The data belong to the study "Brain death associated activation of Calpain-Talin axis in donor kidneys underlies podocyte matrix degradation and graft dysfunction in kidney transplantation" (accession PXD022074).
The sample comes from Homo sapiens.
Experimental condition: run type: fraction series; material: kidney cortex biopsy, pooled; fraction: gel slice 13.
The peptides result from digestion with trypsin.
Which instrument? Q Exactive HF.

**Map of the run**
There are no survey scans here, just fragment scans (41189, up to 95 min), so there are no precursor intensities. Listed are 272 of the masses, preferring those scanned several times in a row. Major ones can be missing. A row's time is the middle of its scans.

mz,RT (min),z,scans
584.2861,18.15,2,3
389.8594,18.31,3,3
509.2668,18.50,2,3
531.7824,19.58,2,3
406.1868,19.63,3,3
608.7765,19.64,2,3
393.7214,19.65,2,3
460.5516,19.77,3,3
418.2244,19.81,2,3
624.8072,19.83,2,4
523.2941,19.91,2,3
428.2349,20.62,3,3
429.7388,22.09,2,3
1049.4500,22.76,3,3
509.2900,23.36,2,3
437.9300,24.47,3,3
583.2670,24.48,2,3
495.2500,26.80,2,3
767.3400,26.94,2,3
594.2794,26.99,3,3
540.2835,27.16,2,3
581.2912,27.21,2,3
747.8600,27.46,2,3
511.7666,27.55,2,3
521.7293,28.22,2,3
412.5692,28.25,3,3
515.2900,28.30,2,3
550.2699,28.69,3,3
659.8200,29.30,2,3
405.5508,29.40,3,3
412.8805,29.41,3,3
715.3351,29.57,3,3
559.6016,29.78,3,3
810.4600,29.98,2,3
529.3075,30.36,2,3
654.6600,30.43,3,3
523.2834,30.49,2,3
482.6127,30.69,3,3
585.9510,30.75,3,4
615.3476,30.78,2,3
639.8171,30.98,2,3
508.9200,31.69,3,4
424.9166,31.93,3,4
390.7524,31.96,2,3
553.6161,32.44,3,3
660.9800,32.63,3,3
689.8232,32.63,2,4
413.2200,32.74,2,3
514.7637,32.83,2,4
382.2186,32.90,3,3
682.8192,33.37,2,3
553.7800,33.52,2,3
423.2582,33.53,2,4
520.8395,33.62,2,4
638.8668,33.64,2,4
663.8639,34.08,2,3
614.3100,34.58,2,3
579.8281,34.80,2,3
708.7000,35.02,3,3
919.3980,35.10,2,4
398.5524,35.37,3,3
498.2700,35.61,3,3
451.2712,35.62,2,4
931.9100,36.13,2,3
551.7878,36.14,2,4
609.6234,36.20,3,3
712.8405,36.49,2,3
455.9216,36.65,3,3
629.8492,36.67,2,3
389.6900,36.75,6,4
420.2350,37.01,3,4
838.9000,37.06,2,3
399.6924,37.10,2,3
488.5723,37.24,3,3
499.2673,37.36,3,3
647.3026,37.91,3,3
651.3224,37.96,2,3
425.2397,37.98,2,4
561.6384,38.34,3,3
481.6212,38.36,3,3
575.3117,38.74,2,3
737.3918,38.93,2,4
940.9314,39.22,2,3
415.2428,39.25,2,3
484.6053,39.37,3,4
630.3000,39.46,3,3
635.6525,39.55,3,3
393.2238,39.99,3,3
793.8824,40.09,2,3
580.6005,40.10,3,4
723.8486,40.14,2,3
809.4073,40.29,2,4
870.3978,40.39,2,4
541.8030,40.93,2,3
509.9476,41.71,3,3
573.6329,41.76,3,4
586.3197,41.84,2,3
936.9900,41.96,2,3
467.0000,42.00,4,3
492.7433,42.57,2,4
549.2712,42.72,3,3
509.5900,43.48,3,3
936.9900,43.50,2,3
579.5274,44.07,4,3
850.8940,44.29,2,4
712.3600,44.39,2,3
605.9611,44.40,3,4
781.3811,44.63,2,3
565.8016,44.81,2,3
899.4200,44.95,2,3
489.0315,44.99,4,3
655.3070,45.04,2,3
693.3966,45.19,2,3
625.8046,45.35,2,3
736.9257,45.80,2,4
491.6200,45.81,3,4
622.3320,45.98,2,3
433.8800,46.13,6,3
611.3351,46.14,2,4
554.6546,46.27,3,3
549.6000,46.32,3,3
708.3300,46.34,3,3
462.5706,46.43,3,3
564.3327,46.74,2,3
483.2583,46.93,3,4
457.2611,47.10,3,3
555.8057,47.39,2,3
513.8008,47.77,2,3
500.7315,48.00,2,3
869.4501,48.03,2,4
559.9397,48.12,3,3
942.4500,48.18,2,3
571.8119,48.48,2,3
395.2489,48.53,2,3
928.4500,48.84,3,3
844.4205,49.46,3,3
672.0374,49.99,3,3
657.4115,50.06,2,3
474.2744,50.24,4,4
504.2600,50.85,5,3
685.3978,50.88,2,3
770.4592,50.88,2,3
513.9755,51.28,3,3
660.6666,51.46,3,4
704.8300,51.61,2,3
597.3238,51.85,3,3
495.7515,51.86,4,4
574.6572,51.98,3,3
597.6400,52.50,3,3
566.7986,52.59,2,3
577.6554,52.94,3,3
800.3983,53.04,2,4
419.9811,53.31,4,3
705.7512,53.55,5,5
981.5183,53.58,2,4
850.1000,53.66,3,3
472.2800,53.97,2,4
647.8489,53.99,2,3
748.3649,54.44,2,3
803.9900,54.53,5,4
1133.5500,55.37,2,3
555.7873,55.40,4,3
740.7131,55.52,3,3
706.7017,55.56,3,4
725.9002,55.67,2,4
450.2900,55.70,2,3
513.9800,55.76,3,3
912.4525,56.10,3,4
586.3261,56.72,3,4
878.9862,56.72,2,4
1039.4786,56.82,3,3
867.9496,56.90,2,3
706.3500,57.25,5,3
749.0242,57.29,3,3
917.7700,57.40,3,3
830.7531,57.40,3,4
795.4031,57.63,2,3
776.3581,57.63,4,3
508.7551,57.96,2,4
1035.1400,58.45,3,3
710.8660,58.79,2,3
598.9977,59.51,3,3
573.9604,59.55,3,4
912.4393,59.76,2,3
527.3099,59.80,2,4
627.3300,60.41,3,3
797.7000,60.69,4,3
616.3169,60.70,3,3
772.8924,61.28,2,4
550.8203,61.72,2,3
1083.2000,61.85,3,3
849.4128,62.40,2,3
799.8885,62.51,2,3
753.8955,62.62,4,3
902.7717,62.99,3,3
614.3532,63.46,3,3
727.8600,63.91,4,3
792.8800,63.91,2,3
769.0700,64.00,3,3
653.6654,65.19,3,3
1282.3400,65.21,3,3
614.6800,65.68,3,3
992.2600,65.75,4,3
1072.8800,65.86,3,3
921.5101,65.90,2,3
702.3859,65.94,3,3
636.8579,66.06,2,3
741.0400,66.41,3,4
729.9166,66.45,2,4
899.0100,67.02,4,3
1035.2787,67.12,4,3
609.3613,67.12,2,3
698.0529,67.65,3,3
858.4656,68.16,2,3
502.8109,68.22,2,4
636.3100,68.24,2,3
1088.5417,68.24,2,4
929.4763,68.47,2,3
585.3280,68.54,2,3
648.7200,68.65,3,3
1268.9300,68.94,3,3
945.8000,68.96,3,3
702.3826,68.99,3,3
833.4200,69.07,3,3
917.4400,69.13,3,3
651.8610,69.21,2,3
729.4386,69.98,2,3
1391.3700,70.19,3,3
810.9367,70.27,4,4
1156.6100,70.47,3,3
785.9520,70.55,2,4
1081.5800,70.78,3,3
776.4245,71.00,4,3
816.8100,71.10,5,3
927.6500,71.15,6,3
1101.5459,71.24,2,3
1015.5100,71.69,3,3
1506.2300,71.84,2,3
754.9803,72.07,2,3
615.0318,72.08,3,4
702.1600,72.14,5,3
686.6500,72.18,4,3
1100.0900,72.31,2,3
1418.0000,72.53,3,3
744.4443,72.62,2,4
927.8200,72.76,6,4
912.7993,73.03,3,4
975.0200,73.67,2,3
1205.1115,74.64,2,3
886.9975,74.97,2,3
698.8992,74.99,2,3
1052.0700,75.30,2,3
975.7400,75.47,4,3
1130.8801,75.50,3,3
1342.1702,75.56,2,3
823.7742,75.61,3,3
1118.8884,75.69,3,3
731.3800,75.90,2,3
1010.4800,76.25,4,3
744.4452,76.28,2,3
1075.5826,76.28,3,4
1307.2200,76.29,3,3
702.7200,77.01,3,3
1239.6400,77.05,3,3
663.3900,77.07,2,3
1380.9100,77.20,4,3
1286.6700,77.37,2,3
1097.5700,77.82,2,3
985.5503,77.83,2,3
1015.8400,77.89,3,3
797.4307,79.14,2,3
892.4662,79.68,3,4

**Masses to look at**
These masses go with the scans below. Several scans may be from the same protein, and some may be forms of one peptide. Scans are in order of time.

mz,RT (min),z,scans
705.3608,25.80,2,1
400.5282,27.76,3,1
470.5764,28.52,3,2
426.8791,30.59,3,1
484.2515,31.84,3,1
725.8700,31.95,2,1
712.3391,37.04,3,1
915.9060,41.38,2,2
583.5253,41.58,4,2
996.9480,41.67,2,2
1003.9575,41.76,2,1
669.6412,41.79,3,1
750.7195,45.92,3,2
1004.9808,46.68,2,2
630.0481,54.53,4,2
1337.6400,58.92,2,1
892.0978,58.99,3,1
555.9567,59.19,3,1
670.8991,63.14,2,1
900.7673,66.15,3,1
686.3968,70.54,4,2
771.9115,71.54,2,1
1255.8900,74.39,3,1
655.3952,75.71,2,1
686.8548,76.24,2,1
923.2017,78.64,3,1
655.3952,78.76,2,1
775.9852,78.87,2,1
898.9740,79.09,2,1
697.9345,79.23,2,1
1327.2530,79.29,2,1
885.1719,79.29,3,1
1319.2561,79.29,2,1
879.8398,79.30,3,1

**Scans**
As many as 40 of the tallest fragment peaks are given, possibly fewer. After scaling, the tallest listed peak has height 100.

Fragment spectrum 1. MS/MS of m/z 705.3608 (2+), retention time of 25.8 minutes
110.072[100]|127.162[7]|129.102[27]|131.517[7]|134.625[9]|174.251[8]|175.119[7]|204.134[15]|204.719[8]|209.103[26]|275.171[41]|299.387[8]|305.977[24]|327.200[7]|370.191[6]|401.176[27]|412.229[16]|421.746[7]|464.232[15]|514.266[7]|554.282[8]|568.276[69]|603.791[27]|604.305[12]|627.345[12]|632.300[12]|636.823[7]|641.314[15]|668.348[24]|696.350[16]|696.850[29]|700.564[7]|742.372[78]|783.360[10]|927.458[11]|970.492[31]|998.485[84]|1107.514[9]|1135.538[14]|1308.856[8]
Interpreted peaks: 110.072 [Imm-H] | 129.102 [y1-18] | 204.134 [y2] | 209.103 [internal-AH] | 275.171 [y3] | 401.176 [b3] | 412.229 [y4] | 464.232 [b8^2] | 514.266 [b4] | 554.282 [y11-17^2] | 568.276 [b10^2] | 603.791 [b11^2] | 627.345 [b5] | 632.300 [b12^2] | 668.348 [y7] | 696.350 [precursor-18^2] | 696.850 [precursor-17^2] | 742.372 [b6] | 783.360 [y8] | 927.458 [b8] | 970.492 [a9] | 998.485 [b9] | 1135.538 [b10]
Best hit: REDLLN(+0.98)NAAHAGK
Match confidence: very strong
Other contenders: nothing close
Source protein: 4-aminobutyrate aminotransferase, mitochondrial (ABAT, P80404)

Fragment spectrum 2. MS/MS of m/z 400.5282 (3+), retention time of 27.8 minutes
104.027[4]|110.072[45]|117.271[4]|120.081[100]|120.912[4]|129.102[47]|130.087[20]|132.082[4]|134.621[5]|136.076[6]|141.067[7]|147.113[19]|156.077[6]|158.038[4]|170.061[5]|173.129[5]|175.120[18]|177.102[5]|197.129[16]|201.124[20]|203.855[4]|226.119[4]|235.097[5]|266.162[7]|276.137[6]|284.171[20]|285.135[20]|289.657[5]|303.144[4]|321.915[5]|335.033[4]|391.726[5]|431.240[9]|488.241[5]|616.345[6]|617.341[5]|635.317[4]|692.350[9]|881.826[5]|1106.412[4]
Interpreted peaks: 110.072 [Imm-H] | 120.081 [Imm-F] | 129.102 [y1-18] | 130.087 [y1-17] | 147.113 [y1] | 266.162 [y2-18] | 276.137 [b2] | 284.171 [y2] | 285.135 [internal-FH] | 289.657 [y4^2] | 431.240 [y3] | 692.350 [y6]
Best hit: KM(+15.99)MTGGFFHK
Match confidence: strong
Other contenders: KMM(+15.99)TGGFFHK (very weak)
The site of the modification is ambiguous.
Source protein: 4-aminobutyrate aminotransferase, mitochondrial (ABAT, P80404)

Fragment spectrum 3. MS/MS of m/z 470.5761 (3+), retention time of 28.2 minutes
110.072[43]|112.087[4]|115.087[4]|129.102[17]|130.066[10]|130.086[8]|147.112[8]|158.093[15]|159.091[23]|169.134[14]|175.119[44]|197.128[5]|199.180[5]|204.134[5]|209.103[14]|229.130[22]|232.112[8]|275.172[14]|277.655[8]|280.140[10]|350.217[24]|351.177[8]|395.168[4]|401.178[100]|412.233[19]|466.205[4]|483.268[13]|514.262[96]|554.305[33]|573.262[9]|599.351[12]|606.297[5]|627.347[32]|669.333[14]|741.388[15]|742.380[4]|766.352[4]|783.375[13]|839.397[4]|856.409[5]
The same neutral mass as scan 1, in a different charge state, but 2 min later. A modification may sit on another residue here, which would move the fragments between the two sites. Shared peaks include that scan's b3, b4, b5, y2, y3, y4 and y8.
Interpreted peaks: 110.072 [Imm-H] | 112.087 [Imm-R-17] | 129.102 [y1-18] | 130.086 [y1-17] | 147.112 [y1] | 204.134 [y2] | 209.103 [internal-AH] | 275.172 [y3] | 277.655 [y6^2] | 280.140 [internal-AAH] | 351.177 [internal-AAHA] | 395.168 [internal-N(+0.98)AAH] | 401.178 [b3] | 412.233 [y4] | 483.268 [y5] | 514.262 [b4] | 554.305 [y6] | 599.351 [a5] | 627.347 [b5] | 669.333 [y7] | 741.388 [b6] | 766.352 [y8-17] | 783.375 [y8] | 839.397 [b7-17] | 856.409 [b7]
Best hit: REDLLNN(+0.98)AAHAGK
Match confidence: very strong
Other contenders: nothing close
Source protein: 4-aminobutyrate aminotransferase, mitochondrial (ABAT, P80404)

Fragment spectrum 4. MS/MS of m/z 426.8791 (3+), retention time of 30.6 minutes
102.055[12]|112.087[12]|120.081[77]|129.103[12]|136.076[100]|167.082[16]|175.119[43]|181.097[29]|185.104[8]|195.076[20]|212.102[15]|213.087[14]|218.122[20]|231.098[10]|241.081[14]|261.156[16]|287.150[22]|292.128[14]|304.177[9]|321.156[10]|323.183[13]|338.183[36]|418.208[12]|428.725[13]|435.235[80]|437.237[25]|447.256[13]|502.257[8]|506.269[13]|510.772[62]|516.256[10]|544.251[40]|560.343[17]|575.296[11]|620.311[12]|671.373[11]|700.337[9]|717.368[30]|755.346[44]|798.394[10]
Interpreted peaks: 102.055 [a1] | 112.087 [Imm-R-17] | 120.081 [Imm-F] | 136.076 [Imm-Y] | 175.119 [y1] | 212.102 [internal-PN] | 218.122 [y3^2] | 231.098 [a2] | 241.081 [b2-18] | 304.177 [internal-FR] | 321.156 [y2-17] | 338.183 [y2] | 418.208 [y3-17] | 428.725 [y7-17^2] | 435.235 [y3] | 437.237 [y7^2] | 502.257 [y8-17^2] | 506.269 [y4] | 510.772 [y8^2] | 544.251 [b4-18] | 575.296 [y9^2] | 620.311 [y5] | 700.337 [y6-17] | 717.368 [y6] | 755.346 [b6-18]
Best hit: EEFRPNAPYR
Match confidence: very strong
Other contenders: nothing close
Source protein: 4-aminobutyrate aminotransferase, mitochondrial (ABAT, P80404)

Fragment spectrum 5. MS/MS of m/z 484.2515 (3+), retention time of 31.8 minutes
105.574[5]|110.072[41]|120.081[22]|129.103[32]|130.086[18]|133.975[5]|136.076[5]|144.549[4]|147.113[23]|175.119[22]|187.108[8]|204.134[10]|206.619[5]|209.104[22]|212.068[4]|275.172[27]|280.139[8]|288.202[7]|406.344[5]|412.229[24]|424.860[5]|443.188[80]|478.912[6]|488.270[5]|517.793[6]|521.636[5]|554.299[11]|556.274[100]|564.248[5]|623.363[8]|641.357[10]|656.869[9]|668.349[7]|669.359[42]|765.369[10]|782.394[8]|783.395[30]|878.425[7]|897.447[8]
Against scan 1, this peptide measures about 41.03 Da heavier. Recurring here: scan 1's y2, y3, y4 and y7. Moved by the same mass: that scan's b6 to 783.395.
Interpreted peaks: 110.072 [Imm-H] | 129.103 [y1-18] | 130.086 [y1-17] | 147.113 [y1] | 187.108 [y2-17] | 204.134 [y2] | 206.619 [y4^2] | 209.104 [internal-AH] | 275.172 [y3] | 280.139 [internal-AAH] | 412.229 [y4] | 443.188 [b3] | 554.299 [y6] | 556.274 [b4] | 668.349 [y7] | 669.359 [b5] | 765.369 [y8-17] | 782.394 [y8] | 783.395 [b6] | 897.447 [b7]
Best hit: (+42.01)-REDLLNNAAHAGK
Match confidence: strong
Other contenders: nothing close
Source protein: 4-aminobutyrate aminotransferase, mitochondrial (ABAT, P80404)

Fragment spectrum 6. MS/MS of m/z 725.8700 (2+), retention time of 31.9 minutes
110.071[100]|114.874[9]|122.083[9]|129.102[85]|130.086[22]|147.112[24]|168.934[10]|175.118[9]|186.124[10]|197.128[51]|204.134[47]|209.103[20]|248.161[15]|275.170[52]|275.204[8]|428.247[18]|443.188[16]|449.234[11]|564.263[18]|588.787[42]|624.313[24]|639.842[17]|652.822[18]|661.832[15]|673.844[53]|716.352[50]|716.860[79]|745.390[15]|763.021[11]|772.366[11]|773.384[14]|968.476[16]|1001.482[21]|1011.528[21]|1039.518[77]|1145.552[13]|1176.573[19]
The same neutral mass as scan 5, at another charge and at about the same time. Recurring here: that scan's b3, y1, y2 and y3.
Interpreted peaks: 110.071 [Imm-H] | 129.102 [y1-18] | 130.086 [y1-17] | 147.112 [y1] | 186.124 [y2-18] | 204.134 [y2] | 209.103 [internal-AH] | 275.170 [y3] | 443.188 [b3] | 588.787 [b10^2] | 624.313 [b11^2] | 652.822 [b12^2] | 716.860 [precursor-18^2] | 968.476 [b8] | 1039.518 [b9] | 1176.573 [b10]
Best hit: (+42.01)-REDLLNNAAHAGK
Match confidence: weak
Other contenders: nothing close
Source protein: 4-aminobutyrate aminotransferase, mitochondrial (ABAT, P80404), if the peptide is right

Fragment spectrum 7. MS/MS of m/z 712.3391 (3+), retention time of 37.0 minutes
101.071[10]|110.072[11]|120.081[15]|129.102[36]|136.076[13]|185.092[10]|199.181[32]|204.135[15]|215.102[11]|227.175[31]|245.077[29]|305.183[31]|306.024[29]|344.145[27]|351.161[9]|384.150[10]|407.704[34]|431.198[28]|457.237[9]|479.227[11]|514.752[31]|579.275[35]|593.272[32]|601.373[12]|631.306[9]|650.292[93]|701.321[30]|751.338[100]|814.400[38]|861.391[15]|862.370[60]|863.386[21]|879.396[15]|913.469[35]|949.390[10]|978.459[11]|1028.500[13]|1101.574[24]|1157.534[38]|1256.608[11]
Interpreted peaks: 101.071 [Imm-Q] | 110.072 [Imm-H] | 120.081 [Imm-F] | 129.102 [y1-18] | 204.135 [y2] | 215.102 [internal-VD] | 245.077 [internal-DE] | 305.183 [y3] | 344.145 [internal-VDE] | 351.161 [b6^2] | 407.704 [b7^2] | 431.198 [y9-18^2] | 457.237 [b8^2] | 479.227 [y4] | 514.752 [b9^2] | 579.275 [b10^2] | 593.272 [y6] | 650.292 [y7] | 701.321 [b6] | 751.338 [y8] | 814.400 [b7] | 861.391 [y9-18] | 862.370 [y9-17] | 879.396 [y9] | 913.469 [b8] | 978.459 [y10] | 1028.500 [b9] | 1157.534 [b10] | 1256.608 [b11]
Best hit: KHGC(+57.02)AFLVDEVQTGGGC(+71.04)TGK
Match confidence: strong
Other contenders: nothing close
Source protein: 4-aminobutyrate aminotransferase, mitochondrial (ABAT, P80404)

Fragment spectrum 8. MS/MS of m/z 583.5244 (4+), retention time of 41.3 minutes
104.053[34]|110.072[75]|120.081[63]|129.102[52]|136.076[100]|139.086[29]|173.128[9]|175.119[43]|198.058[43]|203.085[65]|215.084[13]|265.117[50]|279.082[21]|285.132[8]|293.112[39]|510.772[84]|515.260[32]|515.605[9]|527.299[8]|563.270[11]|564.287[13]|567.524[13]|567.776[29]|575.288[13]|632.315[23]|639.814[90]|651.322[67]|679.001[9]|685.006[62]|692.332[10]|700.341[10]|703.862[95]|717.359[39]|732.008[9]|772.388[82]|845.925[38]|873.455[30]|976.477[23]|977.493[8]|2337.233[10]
Against scan 4, the neutral mass is about 1052.45 Da heavier. The peaks in common include scan 4's y1, y6, y8^2 and y9^2.
Interpreted peaks: 104.053 [Imm-M] | 110.072 [Imm-H] | 120.081 [Imm-F] | 136.076 [Imm-Y] | 175.119 [y1] | 215.084 [b2-64] | 279.082 [b2] | 285.132 [internal-FH] | 510.772 [y8^2] | 515.260 [y12^3] | 564.287 [y13^3] | 567.524 [precursor-64^4] | 567.776 [precursor-64^4 M+1] | 575.288 [y9^2] | 632.315 [y15^3] | 639.814 [y10^2] | 651.322 [y16^3] | 685.006 [y17^3] | 700.341 [y6-17] | 703.862 [y11^2] | 717.359 [y6] | 772.388 [y12^2] | 845.925 [y13^2] | 976.477 [y16^2]
Best hit: M(+15.99)MTGGFFHKEEFRPNAPYR
Match confidence: moderate
Other contenders: MM(+15.99)TGGFFHKEEFRPNAPYR (very weak)
The site of the modification is ambiguous.
Source protein: 4-aminobutyrate aminotransferase, mitochondrial (ABAT, P80404)

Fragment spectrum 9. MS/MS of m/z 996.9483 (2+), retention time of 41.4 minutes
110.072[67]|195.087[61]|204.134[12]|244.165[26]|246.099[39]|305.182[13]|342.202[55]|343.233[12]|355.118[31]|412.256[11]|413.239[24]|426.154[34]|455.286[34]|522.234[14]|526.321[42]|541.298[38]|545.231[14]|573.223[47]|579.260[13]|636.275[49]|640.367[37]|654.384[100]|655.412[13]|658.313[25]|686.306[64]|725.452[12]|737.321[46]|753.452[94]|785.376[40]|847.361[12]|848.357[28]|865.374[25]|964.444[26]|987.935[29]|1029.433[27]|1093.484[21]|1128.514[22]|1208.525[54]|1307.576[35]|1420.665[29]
Interpreted peaks: 110.072 [Imm-H] | 195.087 [b2] | 204.134 [y2] | 305.182 [y3] | 355.118 [b3] | 426.154 [b4] | 522.234 [y5] | 545.231 [a5] | 573.223 [b5] | 579.260 [y6] | 636.275 [y7] | 658.313 [a6] | 686.306 [b6] | 737.321 [y8] | 785.376 [b7] | 847.361 [y9-18] | 848.357 [y9-17] | 865.374 [y9] | 964.444 [y10] | 987.935 [precursor-18^2] | 1029.433 [b9] | 1093.484 [y11] | 1128.514 [b10] | 1208.525 [y12] | 1307.576 [y13] | 1420.665 [y14]
Best hit: HGC(+57.02)AFLVDEVQTGGGC(+57.02)TGK
Match confidence: very strong
Other contenders: nothing close
Source protein: 4-aminobutyrate aminotransferase, mitochondrial (ABAT, P80404)

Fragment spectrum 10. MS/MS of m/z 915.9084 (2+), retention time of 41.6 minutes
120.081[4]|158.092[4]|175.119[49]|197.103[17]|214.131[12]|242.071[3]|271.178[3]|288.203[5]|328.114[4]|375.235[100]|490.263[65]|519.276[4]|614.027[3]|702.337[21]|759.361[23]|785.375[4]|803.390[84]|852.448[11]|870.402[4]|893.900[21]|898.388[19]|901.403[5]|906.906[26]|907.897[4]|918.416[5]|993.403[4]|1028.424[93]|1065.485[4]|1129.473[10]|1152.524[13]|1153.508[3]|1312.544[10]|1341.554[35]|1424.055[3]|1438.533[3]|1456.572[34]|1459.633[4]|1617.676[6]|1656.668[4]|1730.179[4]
Interpreted peaks: 120.081 [Imm-F] | 158.092 [y1-17] | 175.119 [y1] | 197.103 [b2-17] | 214.131 [b2] | 271.178 [y2-17] | 288.203 [y2] | 328.114 [internal-PDD] | 375.235 [y3] | 490.263 [y4] | 702.337 [y6] | 785.375 [y7-18] | 803.390 [y7] | 906.906 [precursor-18^2] | 918.416 [y8] | 1028.424 [b9] | 1065.485 [y9] | 1129.473 [b10] | 1152.524 [y10] | 1312.544 [y11] | 1341.554 [b12] | 1456.572 [b13] | 1459.633 [y12] | 1617.676 [y14]
Best hit: GRGTFC(+57.02)SFDTPDDSIR
Match confidence: very strong
Other contenders: nothing close
Source protein: 4-aminobutyrate aminotransferase, mitochondrial (ABAT, P80404)

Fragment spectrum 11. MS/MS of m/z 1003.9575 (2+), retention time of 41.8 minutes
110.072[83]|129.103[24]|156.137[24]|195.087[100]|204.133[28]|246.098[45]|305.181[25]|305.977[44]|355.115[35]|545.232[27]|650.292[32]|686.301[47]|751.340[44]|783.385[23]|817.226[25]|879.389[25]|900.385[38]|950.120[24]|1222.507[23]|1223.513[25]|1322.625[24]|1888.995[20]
Interpreted peaks: 110.072 [Imm-H] | 129.103 [y1-18] | 195.087 [b2] | 204.133 [y2] | 305.181 [y3] | 355.115 [b3] | 650.292 [y7] | 686.301 [b6] | 751.340 [y8] | 879.389 [y9]
Best hit: HGC(+57.02)AFLVDEVQTGGGC(+71.04)TGK
Match confidence: very weak
Other contenders: nothing close
Source protein: 4-aminobutyrate aminotransferase, mitochondrial (ABAT, P80404), if the peptide is right

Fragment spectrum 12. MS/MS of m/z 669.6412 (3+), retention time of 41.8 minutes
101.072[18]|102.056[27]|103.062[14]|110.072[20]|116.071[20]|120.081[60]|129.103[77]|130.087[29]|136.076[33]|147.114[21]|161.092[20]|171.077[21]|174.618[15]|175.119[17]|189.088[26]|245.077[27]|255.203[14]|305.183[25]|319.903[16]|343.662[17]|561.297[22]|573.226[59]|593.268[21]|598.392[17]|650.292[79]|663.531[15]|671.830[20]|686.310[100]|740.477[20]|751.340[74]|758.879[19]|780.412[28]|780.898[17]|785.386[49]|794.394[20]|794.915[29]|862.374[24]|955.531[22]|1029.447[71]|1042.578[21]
Compared with scan 9, the neutral mass is about 14.02 Da heavier. The peaks in common include scan 9's b5, b6, b7, b9 and y3. Shifted by that mass: scan 9's y6 to 593.268, y7 to 650.292, y8 to 751.340.
Interpreted peaks: 101.072 [Imm-Q] | 102.056 [Imm-E] | 110.072 [Imm-H] | 120.081 [Imm-F] | 129.103 [y1-18] | 130.087 [y1-17] | 147.114 [y1] | 245.077 [internal-DE] | 305.183 [y3] | 343.662 [b6^2] | 573.226 [b5] | 593.268 [y6] | 650.292 [y7] | 686.310 [b6] | 751.340 [y8] | 785.386 [b7] | 862.374 [y9-17] | 1029.447 [b9]
Best hit: HGC(+57.02)AFLVDEVQTGGGC(+71.04)TGK
Match confidence: moderate
Other contenders: nothing close
Source protein: 4-aminobutyrate aminotransferase, mitochondrial (ABAT, P80404), if the peptide is right

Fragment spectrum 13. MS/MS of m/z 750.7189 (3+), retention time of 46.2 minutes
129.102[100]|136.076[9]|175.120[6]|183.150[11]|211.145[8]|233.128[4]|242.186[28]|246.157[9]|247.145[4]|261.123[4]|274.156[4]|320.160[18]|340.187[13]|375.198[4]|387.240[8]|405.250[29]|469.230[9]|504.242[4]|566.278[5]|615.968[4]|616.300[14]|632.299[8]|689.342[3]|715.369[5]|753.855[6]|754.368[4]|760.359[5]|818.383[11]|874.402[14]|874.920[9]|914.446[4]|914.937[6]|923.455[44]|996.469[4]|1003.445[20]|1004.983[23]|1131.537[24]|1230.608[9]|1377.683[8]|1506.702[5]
Interpreted peaks: 136.076 [Imm-Y] | 175.120 [y1] | 183.150 [internal-PL-28] | 211.145 [internal-PL] | 233.128 [internal-YP-28] | 242.186 [b2] | 246.157 [y2] | 247.145 [internal-FV] | 261.123 [internal-YP] | 340.187 [internal-PLE] | 375.198 [y3] | 387.240 [b3-18] | 405.250 [b3] | 469.230 [internal-PLEE] | 504.242 [y4] | 566.278 [y9^2] | 615.968 [y15^3] | 616.300 [internal-PLEEF] | 632.299 [y5] | 689.342 [y11^2] | 715.369 [internal-PLEEFV] | 753.855 [y12^2] | 760.359 [y6] | 818.383 [y13^2] | 874.402 [y7] | 874.920 [y14^2] | 914.446 [y15-18^2] | 914.937 [y15-17^2] | 923.455 [y15^2] | 996.469 [y16-17^2] | 1003.445 [y8] | 1004.983 [y16^2] | 1131.537 [y9] | 1230.608 [y10] | 1377.683 [y11]
Best hit: LKYPLEEFVKENQQEEAR
Match confidence: very strong
Other contenders: nothing close
Source protein: 4-aminobutyrate aminotransferase, mitochondrial (ABAT, P80404)

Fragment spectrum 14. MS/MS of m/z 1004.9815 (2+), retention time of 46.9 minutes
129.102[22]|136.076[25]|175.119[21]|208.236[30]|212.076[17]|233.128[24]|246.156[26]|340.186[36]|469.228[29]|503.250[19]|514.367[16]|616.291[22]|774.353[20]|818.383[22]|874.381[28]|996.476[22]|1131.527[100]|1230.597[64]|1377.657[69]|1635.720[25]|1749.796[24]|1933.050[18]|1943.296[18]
Against scan 13, this peptide measures about 241.19 Da lighter. Shared peaks include that scan's y1, y2, y9, y10 and y13^2.
Interpreted peaks: 136.076 [Imm-Y] | 175.119 [y1] | 233.128 [a2] | 246.156 [y2] | 340.186 [internal-PLE] | 469.228 [internal-PLEE] | 503.250 [b4] | 616.291 [b10-18^2] | 818.383 [y13^2] | 996.476 [precursor-17^2] | 1131.527 [y9] | 1230.597 [y10] | 1377.657 [b11]
Best hit: YPLEEFVKENQQEEAR
Match confidence: strong
Other contenders: nothing close
Source protein: 4-aminobutyrate aminotransferase, mitochondrial (ABAT, P80404)

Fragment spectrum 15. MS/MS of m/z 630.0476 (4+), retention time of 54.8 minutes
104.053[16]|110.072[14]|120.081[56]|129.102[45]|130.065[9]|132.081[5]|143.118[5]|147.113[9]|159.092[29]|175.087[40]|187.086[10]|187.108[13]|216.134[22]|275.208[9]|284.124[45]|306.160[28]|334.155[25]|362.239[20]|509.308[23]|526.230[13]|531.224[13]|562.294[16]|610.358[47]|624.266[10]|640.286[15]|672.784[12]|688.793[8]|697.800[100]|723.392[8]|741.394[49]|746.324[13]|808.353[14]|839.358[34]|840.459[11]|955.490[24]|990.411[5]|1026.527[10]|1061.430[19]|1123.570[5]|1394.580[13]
Interpreted peaks: 104.053 [Imm-M] | 110.072 [Imm-H] | 120.081 [Imm-F] | 129.102 [y1-18] | 147.113 [y1] | 159.092 [Imm-W] | 216.134 [internal-SK] | 275.208 [y2] | 284.124 [internal-DPA] | 306.160 [a2] | 334.155 [b2] | 362.239 [y3] | 509.308 [y4] | 526.230 [b8^2] | 562.294 [y10^2] | 610.358 [y5] | 640.286 [b10^2] | 688.793 [b11-18^2] | 697.800 [b11^2] | 723.392 [y6-18] | 741.394 [y6] | 746.324 [b12^2] | 808.353 [b6] | 839.358 [b14^2] | 840.459 [y7] | 955.490 [y8] | 1026.527 [y9] | 1123.570 [y10] | 1394.580 [b11]
Best hit: FWAHEHWGLDDPADVMTFSKK
Match confidence: very strong
Other contenders: nothing close
Source protein: 4-aminobutyrate aminotransferase, mitochondrial (ABAT, P80404)

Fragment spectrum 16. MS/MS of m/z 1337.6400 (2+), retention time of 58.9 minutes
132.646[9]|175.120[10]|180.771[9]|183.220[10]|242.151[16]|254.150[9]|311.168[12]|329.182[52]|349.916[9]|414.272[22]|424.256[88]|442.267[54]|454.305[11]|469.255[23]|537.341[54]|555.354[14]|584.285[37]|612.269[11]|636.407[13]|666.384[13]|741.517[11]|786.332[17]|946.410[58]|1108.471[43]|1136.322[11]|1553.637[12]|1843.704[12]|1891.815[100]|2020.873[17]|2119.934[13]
Interpreted peaks: 175.120 [y1] | 242.151 [internal-IQ] | 254.150 [b3-18] | 311.168 [b4-18] | 329.182 [b4] | 414.272 [a5] | 424.256 [b5-18] | 442.267 [b5] | 469.255 [y3] | 537.341 [b6-18] | 555.354 [b6] | 584.285 [y4] | 636.407 [b7-18] | 786.332 [y6] | 946.410 [y17^2] | 1108.471 [y9] | 1553.637 [y14] | 1891.815 [y17] | 2020.873 [y18] | 2119.934 [y19]
Best hit: TVAGIIVEPIQSEGGDNHASDDFFR
Match confidence: strong
Other contenders: nothing close
Source protein: 4-aminobutyrate aminotransferase, mitochondrial (ABAT, P80404)

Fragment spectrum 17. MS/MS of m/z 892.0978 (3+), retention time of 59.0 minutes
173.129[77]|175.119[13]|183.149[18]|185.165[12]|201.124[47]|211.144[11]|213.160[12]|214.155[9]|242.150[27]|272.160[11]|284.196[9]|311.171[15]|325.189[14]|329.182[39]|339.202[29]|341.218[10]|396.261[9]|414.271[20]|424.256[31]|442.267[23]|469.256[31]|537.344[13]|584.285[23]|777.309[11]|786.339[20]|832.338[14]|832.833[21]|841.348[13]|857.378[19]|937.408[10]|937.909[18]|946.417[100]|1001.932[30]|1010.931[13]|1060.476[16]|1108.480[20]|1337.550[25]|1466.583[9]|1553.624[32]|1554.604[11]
The same neutral mass as scan 16, in a different charge state and at about the same time. The peaks in common include scan 16's b5, y1, y3, y4, y6, y9, y14 and y17^2.
Interpreted peaks: 173.129 [a2] | 175.119 [y1] | 183.149 [internal-PI-28] | 185.165 [internal-IV-28] | 201.124 [b2] | 211.144 [internal-PI] | 213.160 [internal-IV] | 214.155 [internal-IQ-28] | 242.150 [internal-IQ] | 272.160 [b3] | 284.196 [internal-GII] | 311.171 [b4-18] | 329.182 [b4] | 339.202 [internal-PIQ] | 341.218 [internal-VAGI] | 414.271 [a5] | 424.256 [b5-18] | 442.267 [b5] | 469.256 [y3] | 537.344 [b6-18] | 584.285 [y4] | 777.309 [y14^2] | 786.339 [y6] | 832.338 [y15-18^2] | 832.833 [y15-17^2] | 841.348 [y15^2] | 857.378 [y7] | 937.408 [y17-18^2] | 937.909 [y17-17^2] | 946.417 [y17^2] | 1001.932 [y18-18^2] | 1010.931 [y18^2] | 1060.476 [y19^2] | 1108.480 [y9] | 1337.550 [y12] | 1466.583 [y13] | 1553.624 [y14]
Best hit: TVAGIIVEPIQSEGGDNHASDDFFR
Match confidence: very strong
Other contenders: nothing close
Source protein: 4-aminobutyrate aminotransferase, mitochondrial (ABAT, P80404)

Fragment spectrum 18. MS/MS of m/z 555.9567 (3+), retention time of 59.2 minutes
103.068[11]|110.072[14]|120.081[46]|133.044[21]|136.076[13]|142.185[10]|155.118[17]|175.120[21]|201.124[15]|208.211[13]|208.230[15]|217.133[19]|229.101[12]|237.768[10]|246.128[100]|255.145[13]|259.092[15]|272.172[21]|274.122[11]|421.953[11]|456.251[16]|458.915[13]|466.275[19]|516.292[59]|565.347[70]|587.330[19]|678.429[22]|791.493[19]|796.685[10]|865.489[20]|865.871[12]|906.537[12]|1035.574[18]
Interpreted peaks: 133.044 [a1] | 136.076 [Imm-Y] | 175.120 [y1] | 246.128 [a2] | 259.092 [internal-EE] | 274.122 [b2] | 466.275 [y3] | 565.347 [y4] | 678.429 [y5] | 906.537 [y7] | 1035.574 [y8]
Best hit: C(+57.02)LEEVEDLIVKYR
Match confidence: very strong
Other contenders: nothing close
Source protein: 4-aminobutyrate aminotransferase, mitochondrial (ABAT, P80404)

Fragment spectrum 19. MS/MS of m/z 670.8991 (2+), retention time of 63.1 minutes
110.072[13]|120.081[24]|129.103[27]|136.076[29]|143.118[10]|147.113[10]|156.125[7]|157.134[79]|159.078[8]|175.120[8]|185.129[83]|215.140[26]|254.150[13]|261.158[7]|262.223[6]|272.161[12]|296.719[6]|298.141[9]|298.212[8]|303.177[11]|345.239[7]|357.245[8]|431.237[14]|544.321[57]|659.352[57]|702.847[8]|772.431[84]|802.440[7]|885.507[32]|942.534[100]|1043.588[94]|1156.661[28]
Interpreted peaks: no assignments
Best hit: unassigned

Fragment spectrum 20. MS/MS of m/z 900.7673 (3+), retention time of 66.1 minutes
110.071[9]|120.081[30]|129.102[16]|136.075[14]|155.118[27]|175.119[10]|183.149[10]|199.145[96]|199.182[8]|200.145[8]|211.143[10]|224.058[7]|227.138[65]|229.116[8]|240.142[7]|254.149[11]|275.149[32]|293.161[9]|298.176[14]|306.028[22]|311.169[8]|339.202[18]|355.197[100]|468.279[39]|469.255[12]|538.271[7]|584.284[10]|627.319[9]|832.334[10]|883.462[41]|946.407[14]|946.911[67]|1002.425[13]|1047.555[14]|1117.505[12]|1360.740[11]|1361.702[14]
Interpreted peaks: 110.071 [Imm-H] | 120.081 [Imm-F] | 175.119 [y1] | 183.149 [internal-PI-28] | 199.145 [a2] | 211.143 [internal-PI] | 227.138 [b2] | 298.176 [b3] | 339.202 [internal-PIQ] | 355.197 [b4] | 468.279 [b5] | 469.255 [y3] | 584.284 [y4] | 832.334 [y15-18^2] | 946.407 [y17^2] | 1002.425 [y18-17^2]
Best hit: (+26.02)-TVAGIIVEPIQSEGGDNHASDDFFR
Match confidence: weak
Other contenders: nothing close
Source protein: 4-aminobutyrate aminotransferase, mitochondrial (ABAT, P80404), if the peptide is right

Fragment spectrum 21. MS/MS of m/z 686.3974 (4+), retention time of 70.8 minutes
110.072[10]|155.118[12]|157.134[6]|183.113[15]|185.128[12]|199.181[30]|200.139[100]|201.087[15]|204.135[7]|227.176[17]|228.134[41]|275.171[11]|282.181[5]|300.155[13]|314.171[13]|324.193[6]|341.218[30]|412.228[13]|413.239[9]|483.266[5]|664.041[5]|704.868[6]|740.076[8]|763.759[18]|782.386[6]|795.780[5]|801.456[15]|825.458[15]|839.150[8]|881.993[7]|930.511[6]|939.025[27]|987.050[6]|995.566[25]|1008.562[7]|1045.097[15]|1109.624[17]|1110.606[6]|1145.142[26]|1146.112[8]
Against scan 5, the neutral mass is about 1291.83 Da heavier. Recurring here: that scan's y2, y3, y4 and y8.
Interpreted peaks: 110.072 [Imm-H] | 157.134 [internal-LA-28] | 185.128 [internal-LA] | 199.181 [internal-LL-28] | 200.139 [a2] | 201.087 [internal-AE] | 204.135 [y2] | 227.176 [internal-LL] | 228.134 [b2] | 275.171 [y3] | 300.155 [internal-AEV] | 314.171 [internal-LAE] | 324.193 [b3-17] | 341.218 [b3] | 412.228 [y4] | 413.239 [internal-LAEV] | 483.266 [y5] | 664.041 [y18^3] | 704.868 [y13^2] | 740.076 [y20^3] | 763.759 [y21^3] | 782.386 [y8] | 801.456 [y22^3] | 825.458 [y15^2] | 839.150 [y23^3] | 881.993 [y16^2] | 930.511 [y17-17^2] | 939.025 [y17^2] | 987.050 [y18-17^2] | 995.566 [y18^2] | 1008.562 [y10] | 1045.097 [y19^2] | 1109.624 [y20^2] | 1145.142 [y21^2]
Best hit: NLLLAEVINIIKREDLLNNAAHAGK
Match confidence: very strong
Other contenders: nothing close
Source protein: 4-aminobutyrate aminotransferase, mitochondrial (ABAT, P80404)

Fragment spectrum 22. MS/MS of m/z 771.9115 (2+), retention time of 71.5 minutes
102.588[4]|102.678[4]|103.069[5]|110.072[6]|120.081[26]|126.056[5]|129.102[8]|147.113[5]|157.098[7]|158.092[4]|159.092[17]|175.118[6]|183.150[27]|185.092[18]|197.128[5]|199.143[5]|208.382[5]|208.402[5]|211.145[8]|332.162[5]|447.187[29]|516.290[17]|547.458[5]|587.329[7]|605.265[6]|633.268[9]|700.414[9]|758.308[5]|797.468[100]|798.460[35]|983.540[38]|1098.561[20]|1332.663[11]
Interpreted peaks: 120.081 [Imm-F] | 157.098 [internal-PS-28] | 158.092 [y1-17] | 159.092 [Imm-W] | 175.118 [y1] | 183.150 [a2] | 185.092 [internal-PS] | 211.145 [b2] | 332.162 [internal-PSF] | 447.187 [internal-PSFD] | 516.290 [y4] | 587.329 [y5] | 633.268 [internal-PSFDW] | 700.414 [y6] | 797.468 [y7] | 983.540 [y8] | 1098.561 [y9] | 1332.663 [y11]
Best hit: IPSFDWPIAPFPR
Match confidence: very strong
Other contenders: nothing close
Source protein: 4-aminobutyrate aminotransferase, mitochondrial (ABAT, P80404)

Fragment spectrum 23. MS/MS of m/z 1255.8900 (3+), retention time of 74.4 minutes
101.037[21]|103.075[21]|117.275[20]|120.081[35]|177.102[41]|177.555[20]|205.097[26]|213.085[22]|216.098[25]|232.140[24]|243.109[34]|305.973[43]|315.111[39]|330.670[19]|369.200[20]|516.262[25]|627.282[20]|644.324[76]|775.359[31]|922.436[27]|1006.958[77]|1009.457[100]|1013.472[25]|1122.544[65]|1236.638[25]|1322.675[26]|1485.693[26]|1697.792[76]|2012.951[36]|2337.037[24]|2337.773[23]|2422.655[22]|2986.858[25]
Interpreted peaks: 120.081 [Imm-F] | 177.102 [a2] | 205.097 [b2] | 213.085 [internal-PD] | 216.098 [internal-SQ] | 232.140 [y2] | 243.109 [internal-NQ] | 315.111 [internal-PGC(+57.02)] | 369.200 [y3] | 516.262 [y4] | 644.324 [y6] | 775.359 [y7] | 922.436 [y8] | 1009.457 [y9] | 1122.544 [y10] | 1322.675 [y12] | 1697.792 [y15]
Best hit: GFSQEELETC(+57.02)M(+15.99)INQAPGC(+57.02)PDYSILSFMGAFHGR
Match confidence: strong
Other contenders: nothing close
Source protein: 4-aminobutyrate aminotransferase, mitochondrial (ABAT, P80404)

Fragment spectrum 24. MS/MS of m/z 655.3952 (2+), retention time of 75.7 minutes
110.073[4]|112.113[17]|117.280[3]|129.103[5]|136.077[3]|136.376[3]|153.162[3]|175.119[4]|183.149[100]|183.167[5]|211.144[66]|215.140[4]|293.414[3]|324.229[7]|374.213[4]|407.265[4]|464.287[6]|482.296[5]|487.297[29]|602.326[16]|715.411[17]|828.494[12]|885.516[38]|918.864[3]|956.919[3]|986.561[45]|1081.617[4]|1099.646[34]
Interpreted peaks: 175.119 [y1] | 183.149 [a2] | 211.144 [b2] | 215.140 [internal-LT] | 324.229 [b3] | 374.213 [y3] | 407.265 [b4-18] | 464.287 [b5-18] | 482.296 [b5] | 487.297 [y4] | 602.326 [y5] | 715.411 [y6] | 828.494 [y7] | 885.516 [y8] | 986.561 [y9] | 1099.646 [y10]
Best hit: (+26.02)-ALLTGLLDLQAR
Match confidence: strong
Other contenders: nothing close
Source protein: 4-aminobutyrate aminotransferase, mitochondrial (ABAT, P80404)

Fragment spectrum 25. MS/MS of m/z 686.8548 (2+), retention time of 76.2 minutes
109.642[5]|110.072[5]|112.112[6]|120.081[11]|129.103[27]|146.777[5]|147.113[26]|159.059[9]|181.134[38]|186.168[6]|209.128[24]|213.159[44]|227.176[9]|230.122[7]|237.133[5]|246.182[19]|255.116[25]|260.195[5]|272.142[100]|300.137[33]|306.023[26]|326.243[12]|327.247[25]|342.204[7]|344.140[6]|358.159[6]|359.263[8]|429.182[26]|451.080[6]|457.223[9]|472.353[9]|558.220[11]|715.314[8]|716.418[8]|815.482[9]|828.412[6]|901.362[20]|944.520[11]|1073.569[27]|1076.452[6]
Interpreted peaks: 129.103 [y1-18] | 147.113 [y1] | 159.059 [a1] | 213.159 [internal-IV] | 227.176 [internal-LI] | 246.182 [y2] | 272.142 [a2] | 300.137 [b2] | 326.243 [internal-LIV] | 342.204 [internal-DLI] | 358.159 [internal-EEV] | 359.263 [y3] | 429.182 [b3] | 472.353 [y4] | 558.220 [b4] | 716.418 [y6] | 815.482 [y7] | 901.362 [b7] | 944.520 [y8] | 1073.569 [y9]
Best hit: (+26.02)-C(+57.02)LEEVEDLIVK
Match confidence: strong
Other contenders: nothing close
Source protein: 4-aminobutyrate aminotransferase, mitochondrial (ABAT, P80404)

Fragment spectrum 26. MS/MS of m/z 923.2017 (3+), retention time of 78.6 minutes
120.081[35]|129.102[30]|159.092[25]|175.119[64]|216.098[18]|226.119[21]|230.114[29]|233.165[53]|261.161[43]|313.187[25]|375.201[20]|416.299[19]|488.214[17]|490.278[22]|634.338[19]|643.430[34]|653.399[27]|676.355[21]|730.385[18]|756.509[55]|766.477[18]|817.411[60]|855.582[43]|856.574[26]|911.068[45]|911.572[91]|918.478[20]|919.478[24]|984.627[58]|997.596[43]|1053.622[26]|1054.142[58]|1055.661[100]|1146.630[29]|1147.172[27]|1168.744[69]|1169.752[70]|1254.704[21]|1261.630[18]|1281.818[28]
Interpreted peaks: 120.081 [Imm-F] | 159.092 [Imm-W] | 175.119 [y1] | 216.098 [internal-NT] | 233.165 [a2] | 261.161 [b2] | 313.187 [internal-PSK] | 375.201 [b3] | 416.299 [y3] | 643.430 [y5] | 653.399 [internal-PSKNLL] | 756.509 [y6] | 855.582 [y7] | 911.068 [y16^2] | 911.572 [y16^2 M+1] | 984.627 [y8] | 1053.622 [y19^2] | 1055.661 [y9] | 1168.744 [y10] | 1169.752 [y10 M+1] | 1281.818 [y11]
Best hit: IFNTWLGDPSKNLLLAEVINIIKR
Match confidence: very strong
Other contenders: nothing close
Source protein: 4-aminobutyrate aminotransferase, mitochondrial (ABAT, P80404)

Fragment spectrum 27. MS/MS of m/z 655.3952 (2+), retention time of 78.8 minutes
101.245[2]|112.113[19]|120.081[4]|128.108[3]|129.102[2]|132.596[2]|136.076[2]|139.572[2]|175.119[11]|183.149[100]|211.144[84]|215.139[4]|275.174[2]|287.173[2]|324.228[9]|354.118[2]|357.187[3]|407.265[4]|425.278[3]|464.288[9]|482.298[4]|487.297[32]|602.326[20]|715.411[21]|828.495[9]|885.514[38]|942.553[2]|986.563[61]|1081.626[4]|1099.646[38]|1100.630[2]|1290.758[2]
Same precursor as scan 24, but 3 min later. Shared peaks include that scan's y1, y4, y5, y6, y7, y8, y9 and y10.
Interpreted peaks: 175.119 [y1] | 183.149 [a2] | 211.144 [b2] | 215.139 [internal-LT] | 324.228 [b3] | 357.187 [y3-17] | 407.265 [b4-18] | 425.278 [b4] | 464.288 [b5-18] | 482.298 [b5] | 487.297 [y4] | 602.326 [y5] | 715.411 [y6] | 828.495 [y7] | 885.514 [y8] | 986.563 [y9] | 1099.646 [y10]
Best hit: (+26.02)-ALLTGLLDLQAR
Match confidence: moderate
Other contenders: nothing close
Source protein: 4-aminobutyrate aminotransferase, mitochondrial (ABAT, P80404), if the peptide is right

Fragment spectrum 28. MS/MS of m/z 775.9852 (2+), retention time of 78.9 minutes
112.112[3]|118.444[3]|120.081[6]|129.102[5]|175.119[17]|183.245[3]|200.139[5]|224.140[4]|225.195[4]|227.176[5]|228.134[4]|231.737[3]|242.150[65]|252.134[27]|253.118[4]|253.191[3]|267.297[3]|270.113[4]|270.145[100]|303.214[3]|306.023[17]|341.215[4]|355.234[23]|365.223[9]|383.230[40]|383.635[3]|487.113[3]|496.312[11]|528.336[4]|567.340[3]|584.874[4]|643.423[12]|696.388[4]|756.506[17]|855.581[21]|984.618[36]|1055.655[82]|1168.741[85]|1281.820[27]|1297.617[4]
Compared with scan 26, this peptide measures about 1216.63 Da lighter. Shared peaks include that scan's y1, y5, y6, y7, y8, y9, y10 and y11.
Interpreted peaks: 175.119 [y1] | 200.139 [internal-IN-28] | 227.176 [internal-LL] | 228.134 [internal-IN] | 242.150 [a2] | 252.134 [b2-18] | 253.118 [b2-17] | 270.145 [b2] | 303.214 [y2] | 341.215 [internal-INI] | 355.234 [a3] | 383.230 [b3] | 496.312 [b4] | 528.336 [y9^2] | 584.874 [y10^2] | 643.423 [y5] | 696.388 [b6] | 756.506 [y6] | 855.581 [y7] | 984.618 [y8] | 1055.655 [y9] | 1168.741 [y10] | 1281.820 [y11]
Best hit: (+42.01)-NLLLAEVINIIKR
Match confidence: weak
Other contenders: nothing close
Source protein: 4-aminobutyrate aminotransferase, mitochondrial (ABAT, P80404), if the peptide is right

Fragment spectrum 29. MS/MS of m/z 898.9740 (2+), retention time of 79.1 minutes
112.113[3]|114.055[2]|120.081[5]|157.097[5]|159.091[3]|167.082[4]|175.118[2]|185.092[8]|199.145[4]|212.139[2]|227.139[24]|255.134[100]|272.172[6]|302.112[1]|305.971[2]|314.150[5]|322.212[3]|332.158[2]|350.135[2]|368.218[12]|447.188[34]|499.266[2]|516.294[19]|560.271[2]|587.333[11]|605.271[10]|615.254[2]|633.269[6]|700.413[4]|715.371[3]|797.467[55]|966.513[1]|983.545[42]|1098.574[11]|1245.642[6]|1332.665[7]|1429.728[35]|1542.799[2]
Compared with scan 22, the neutral mass is about 254.12 Da heavier. Shared peaks include scan 22's y1, y4, y5, y6, y7, y8, y9 and y11.
Interpreted peaks: 112.113 [a1] | 120.081 [Imm-F] | 157.097 [internal-PS-28] | 159.091 [Imm-W] | 167.082 [internal-PS-18] | 175.118 [y1] | 185.092 [internal-PS] | 227.139 [a2] | 255.134 [b2] | 272.172 [y2] | 302.112 [internal-DW] | 314.150 [internal-PSF-18] | 332.158 [internal-PSF] | 350.135 [internal-SFD] | 368.218 [b3] | 447.188 [internal-PSFD] | 499.266 [y4-17] | 516.294 [y4] | 587.333 [y5] | 633.269 [internal-PSFDW] | 700.413 [y6] | 715.371 [y12^2] | 797.467 [y7] | 966.513 [y8-17] | 983.545 [y8] | 1098.574 [y9] | 1245.642 [y10] | 1332.665 [y11] | 1429.728 [y12] | 1542.799 [y13]
Best hit: (+26.02)-IDIPSFDWPIAPFPR
Match confidence: strong
Other contenders: nothing close
Source protein: 4-aminobutyrate aminotransferase, mitochondrial (ABAT, P80404)

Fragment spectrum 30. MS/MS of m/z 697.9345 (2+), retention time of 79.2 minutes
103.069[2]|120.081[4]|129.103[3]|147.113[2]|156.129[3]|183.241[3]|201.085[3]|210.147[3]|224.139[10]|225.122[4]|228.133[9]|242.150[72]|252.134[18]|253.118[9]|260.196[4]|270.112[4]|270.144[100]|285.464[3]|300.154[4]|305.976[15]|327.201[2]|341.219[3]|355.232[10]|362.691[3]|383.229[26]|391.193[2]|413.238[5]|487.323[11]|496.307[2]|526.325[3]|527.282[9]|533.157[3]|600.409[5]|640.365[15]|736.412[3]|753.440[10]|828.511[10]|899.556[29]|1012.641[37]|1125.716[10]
Interpreted peaks: 129.103 [y1-18] | 147.113 [y1] | 201.085 [internal-AE] | 228.133 [internal-IN] | 242.150 [a2] | 252.134 [b2-18] | 253.118 [b2-17] | 260.196 [y2] | 270.144 [b2] | 300.154 [internal-AEV] | 327.201 [internal-VIN] | 341.219 [internal-INI] | 355.232 [a3] | 383.229 [b3] | 413.238 [internal-LAEV] | 487.323 [y4] | 496.307 [b4] | 600.409 [y5] | 828.511 [y7] | 899.556 [y8] | 1012.641 [y9] | 1125.716 [y10]
Best hit: (+42.01)-NLLLAEVINIIK
Match confidence: moderate
Other contenders: nothing close
Source protein: 4-aminobutyrate aminotransferase, mitochondrial (ABAT, P80404), if the peptide is right

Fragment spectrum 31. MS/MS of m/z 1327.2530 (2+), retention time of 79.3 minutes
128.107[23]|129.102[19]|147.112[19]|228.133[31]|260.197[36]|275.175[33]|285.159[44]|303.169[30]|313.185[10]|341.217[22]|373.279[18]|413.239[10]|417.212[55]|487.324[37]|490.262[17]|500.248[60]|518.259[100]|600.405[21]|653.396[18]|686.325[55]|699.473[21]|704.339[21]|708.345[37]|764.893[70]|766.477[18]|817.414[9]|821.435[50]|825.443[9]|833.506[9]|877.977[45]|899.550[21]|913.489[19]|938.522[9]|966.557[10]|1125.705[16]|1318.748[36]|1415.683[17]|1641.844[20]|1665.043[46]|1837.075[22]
Interpreted peaks: 128.107 [a1] | 129.102 [y1-18] | 147.112 [y1] | 228.133 [internal-NL] | 260.197 [y2] | 275.175 [a2] | 285.159 [b2-18] | 303.169 [b2] | 313.185 [internal-PSK] | 341.217 [internal-NLL] | 373.279 [y3] | 413.239 [internal-LAEV] | 417.212 [b3] | 487.324 [y4] | 490.262 [a4] | 500.248 [b4-18] | 518.259 [b4] | 600.405 [y5] | 653.396 [internal-PSKNLL] | 686.325 [b5-18] | 699.473 [y6] | 704.339 [b5] | 708.345 [b12^2] | 764.893 [b13^2] | 817.414 [b6] | 821.435 [b14^2] | 877.977 [b15^2] | 899.550 [y8] | 913.489 [b16^2] | 1125.705 [y10] | 1318.748 [precursor-17^2] | 1415.683 [b12] | 1641.844 [b14] | 1665.043 [y15] | 1837.075 [y17]
Best hit: (+42.01)-IFNTWLGDPSKNLLLAEVINIIK
Match confidence: strong
Other contenders: nothing close
Source protein: 4-aminobutyrate aminotransferase, mitochondrial (ABAT, P80404)

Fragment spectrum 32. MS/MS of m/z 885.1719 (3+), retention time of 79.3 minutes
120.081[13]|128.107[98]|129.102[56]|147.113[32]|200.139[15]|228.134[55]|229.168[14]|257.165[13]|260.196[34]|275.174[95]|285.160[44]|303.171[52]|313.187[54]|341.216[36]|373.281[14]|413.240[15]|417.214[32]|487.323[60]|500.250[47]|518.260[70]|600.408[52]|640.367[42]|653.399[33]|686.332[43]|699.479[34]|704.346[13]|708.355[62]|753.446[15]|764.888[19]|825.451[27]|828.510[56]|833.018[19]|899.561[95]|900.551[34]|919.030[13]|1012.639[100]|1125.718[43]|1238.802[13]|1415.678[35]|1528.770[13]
The same neutral mass as scan 31, in a different charge state and at about the same time. Recurring here: scan 31's y1, y2, y3, y4, y5, y6, y8 and y10.
Interpreted peaks: 120.081 [Imm-F] | 128.107 [a1] | 129.102 [y1-18] | 147.113 [y1] | 200.139 [internal-NL-28] | 228.134 [internal-NL] | 260.196 [y2] | 275.174 [a2] | 285.160 [b2-18] | 303.171 [b2] | 313.187 [internal-PSK] | 341.216 [internal-NLL] | 373.281 [y3] | 413.240 [internal-LAEV] | 417.214 [b3] | 487.323 [y4] | 500.250 [b4-18] | 518.260 [b4] | 600.408 [y5] | 653.399 [internal-PSKNLL] | 686.332 [b5-18] | 699.479 [y6] | 704.346 [b5] | 708.355 [b12^2] | 764.888 [b13^2] | 828.510 [y7] | 833.018 [y15^2] | 899.561 [y8] | 919.030 [y17^2] | 1012.639 [y9] | 1125.718 [y10] | 1238.802 [y11] | 1415.678 [b12] | 1528.770 [b13]
Best hit: (+42.01)-IFNTWLGDPSKNLLLAEVINIIK
Match confidence: strong
Other contenders: nothing close
Source protein: 4-aminobutyrate aminotransferase, mitochondrial (ABAT, P80404)

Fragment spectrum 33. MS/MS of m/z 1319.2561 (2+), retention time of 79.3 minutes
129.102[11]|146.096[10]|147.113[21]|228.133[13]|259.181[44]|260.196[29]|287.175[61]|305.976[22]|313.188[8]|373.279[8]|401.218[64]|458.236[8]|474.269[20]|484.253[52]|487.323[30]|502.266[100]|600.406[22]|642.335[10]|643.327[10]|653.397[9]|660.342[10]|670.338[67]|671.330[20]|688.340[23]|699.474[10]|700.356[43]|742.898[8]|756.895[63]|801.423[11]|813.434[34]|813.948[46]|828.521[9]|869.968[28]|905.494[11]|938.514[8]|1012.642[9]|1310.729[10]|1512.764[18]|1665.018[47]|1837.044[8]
Relative to scan 31, this peptide measures about 15.99 Da lighter. Shared peaks include scan 31's y1, y2, y3, y4, y5, y6 and y15. Moved by the same mass: that scan's b2 to 287.175, b3 to 401.218, b4 to 502.266, b5 to 688.340, b6 to 801.423.
Interpreted peaks: 129.102 [y1-18] | 147.113 [y1] | 228.133 [internal-NL] | 259.181 [a2] | 260.196 [y2] | 287.175 [b2] | 313.188 [internal-PSK] | 373.279 [y3] | 401.218 [b3] | 458.236 [internal-TWLG] | 474.269 [a4] | 484.253 [b4-18] | 487.323 [y4] | 502.266 [b4] | 600.406 [y5] | 643.327 [b11^2] | 653.397 [internal-PSKNLL] | 670.338 [b5-18] | 688.340 [b5] | 699.474 [y6] | 700.356 [b12^2] | 756.895 [b13^2] | 801.423 [b6] | 813.434 [b14^2] | 828.521 [y7] | 869.968 [b15^2] | 905.494 [b16^2] | 1012.642 [y9] | 1310.729 [precursor-17^2] | 1512.764 [b13] | 1665.018 [y15]
Best hit: (+26.02)-IFNTWLGDPSKNLLLAEVINIIK
Match confidence: strong
Other contenders: nothing close
Source protein: 4-aminobutyrate aminotransferase, mitochondrial (ABAT, P80404)

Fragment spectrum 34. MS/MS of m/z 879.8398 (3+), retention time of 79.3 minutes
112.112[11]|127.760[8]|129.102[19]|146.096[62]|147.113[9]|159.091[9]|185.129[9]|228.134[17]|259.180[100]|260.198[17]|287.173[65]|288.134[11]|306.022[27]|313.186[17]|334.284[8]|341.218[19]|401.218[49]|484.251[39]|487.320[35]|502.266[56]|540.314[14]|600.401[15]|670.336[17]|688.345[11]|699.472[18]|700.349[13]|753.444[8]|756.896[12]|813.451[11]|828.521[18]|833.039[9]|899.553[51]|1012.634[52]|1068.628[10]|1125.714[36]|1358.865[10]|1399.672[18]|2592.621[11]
The same neutral mass as scan 33, in a different charge state and at about the same time. Recurring here: that scan's b14^2, y1, y2, y4, y5, y6, y7 and y9.
Interpreted peaks: 112.112 [a1] | 129.102 [y1-18] | 147.113 [y1] | 159.091 [Imm-W] | 185.129 [internal-LA] | 228.134 [internal-NL] | 259.180 [a2] | 260.198 [y2] | 287.173 [b2] | 288.134 [internal-TW] | 313.186 [internal-PSK] | 341.218 [internal-NLL] | 401.218 [b3] | 484.251 [b4-18] | 487.320 [y4] | 502.266 [b4] | 540.314 [internal-PSKNL] | 600.401 [y5] | 670.336 [b5-18] | 688.345 [b5] | 699.472 [y6] | 700.349 [b12^2] | 756.896 [b13^2] | 813.451 [b14^2] | 828.521 [y7] | 899.553 [y8] | 1012.634 [y9] | 1068.628 [y19^2] | 1125.714 [y10]
Best hit: (+26.02)-IFNTWLGDPSKNLLLAEVINIIK
Match confidence: strong
Other contenders: nothing close
Source protein: 4-aminobutyrate aminotransferase, mitochondrial (ABAT, P80404)

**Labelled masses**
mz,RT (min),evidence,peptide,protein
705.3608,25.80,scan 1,REDLLN(+0.98)NAAHAGK,ABAT
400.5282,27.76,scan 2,KM(+15.99)MTGGFFHK (site uncertain),ABAT
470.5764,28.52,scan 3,REDLLNN(+0.98)AAHAGK,ABAT
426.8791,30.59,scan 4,EEFRPNAPYR,ABAT
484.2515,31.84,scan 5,(+42.01)-REDLLNNAAHAGK,ABAT
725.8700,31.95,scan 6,(+42.01)-REDLLNNAAHAGK (uncertain),"ABAT, if the peptide is right"
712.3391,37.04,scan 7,KHGC(+57.02)AFLVDEVQTGGGC(+71.04)TGK,ABAT
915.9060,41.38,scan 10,GRGTFC(+57.02)SFDTPDDSIR,ABAT
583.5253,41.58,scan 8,M(+15.99)MTGGFFHKEEFRPNAPYR (site uncertain),ABAT
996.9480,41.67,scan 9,HGC(+57.02)AFLVDEVQTGGGC(+57.02)TGK,ABAT
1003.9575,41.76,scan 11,HGC(+57.02)AFLVDEVQTGGGC(+71.04)TGK (only a guess),"ABAT, if the peptide is right"
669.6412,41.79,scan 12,HGC(+57.02)AFLVDEVQTGGGC(+71.04)TGK (uncertain),"ABAT, if the peptide is right"
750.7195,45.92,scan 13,LKYPLEEFVKENQQEEAR,ABAT
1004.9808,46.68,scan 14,YPLEEFVKENQQEEAR,ABAT
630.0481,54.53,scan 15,FWAHEHWGLDDPADVMTFSKK,ABAT
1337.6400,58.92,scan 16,TVAGIIVEPIQSEGGDNHASDDFFR,ABAT
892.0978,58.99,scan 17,TVAGIIVEPIQSEGGDNHASDDFFR,ABAT
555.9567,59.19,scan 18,C(+57.02)LEEVEDLIVKYR,ABAT
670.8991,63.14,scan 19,no label,-
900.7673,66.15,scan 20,(+26.02)-TVAGIIVEPIQSEGGDNHASDDFFR (only a guess),"ABAT, if the peptide is right"
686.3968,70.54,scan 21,NLLLAEVINIIKREDLLNNAAHAGK,ABAT
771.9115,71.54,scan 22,IPSFDWPIAPFPR,ABAT
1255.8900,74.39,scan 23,GFSQEELETC(+57.02)M(+15.99)INQAPGC(+57.02)PDYSILSFMGAFHGR,ABAT
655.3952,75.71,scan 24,(+26.02)-ALLTGLLDLQAR,ABAT
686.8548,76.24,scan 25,(+26.02)-C(+57.02)LEEVEDLIVK,ABAT
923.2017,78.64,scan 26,IFNTWLGDPSKNLLLAEVINIIKR,ABAT
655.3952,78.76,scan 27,(+26.02)-ALLTGLLDLQAR (uncertain),"ABAT, if the peptide is right"
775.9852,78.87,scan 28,(+42.01)-NLLLAEVINIIKR (uncertain),"ABAT, if the peptide is right"
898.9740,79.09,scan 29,(+26.02)-IDIPSFDWPIAPFPR,ABAT
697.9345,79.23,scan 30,(+42.01)-NLLLAEVINIIK (uncertain),"ABAT, if the peptide is right"
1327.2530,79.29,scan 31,(+42.01)-IFNTWLGDPSKNLLLAEVINIIK,ABAT
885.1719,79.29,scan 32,(+42.01)-IFNTWLGDPSKNLLLAEVINIIK,ABAT
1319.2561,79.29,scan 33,(+26.02)-IFNTWLGDPSKNLLLAEVINIIK,ABAT
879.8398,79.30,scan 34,(+26.02)-IFNTWLGDPSKNLLLAEVINIIK,ABAT

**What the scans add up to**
- Scans 1, 2, 3, 4, 5, 7, 8, 9, 10, 13, 14, 15, 16, 17, 18, 21, 22, 23, 24, 25, 26, 29, 31, 32, 33 and 34: 20 peptides of 4-aminobutyrate aminotransferase, mitochondrial (ABAT, P80404). These scans cover residues 188-220, 236-281, 286-310, 318-425 and 435-450 of its 500 residues. Scans 6, 11, 12, 20, 27, 28 and 30 may belong here too.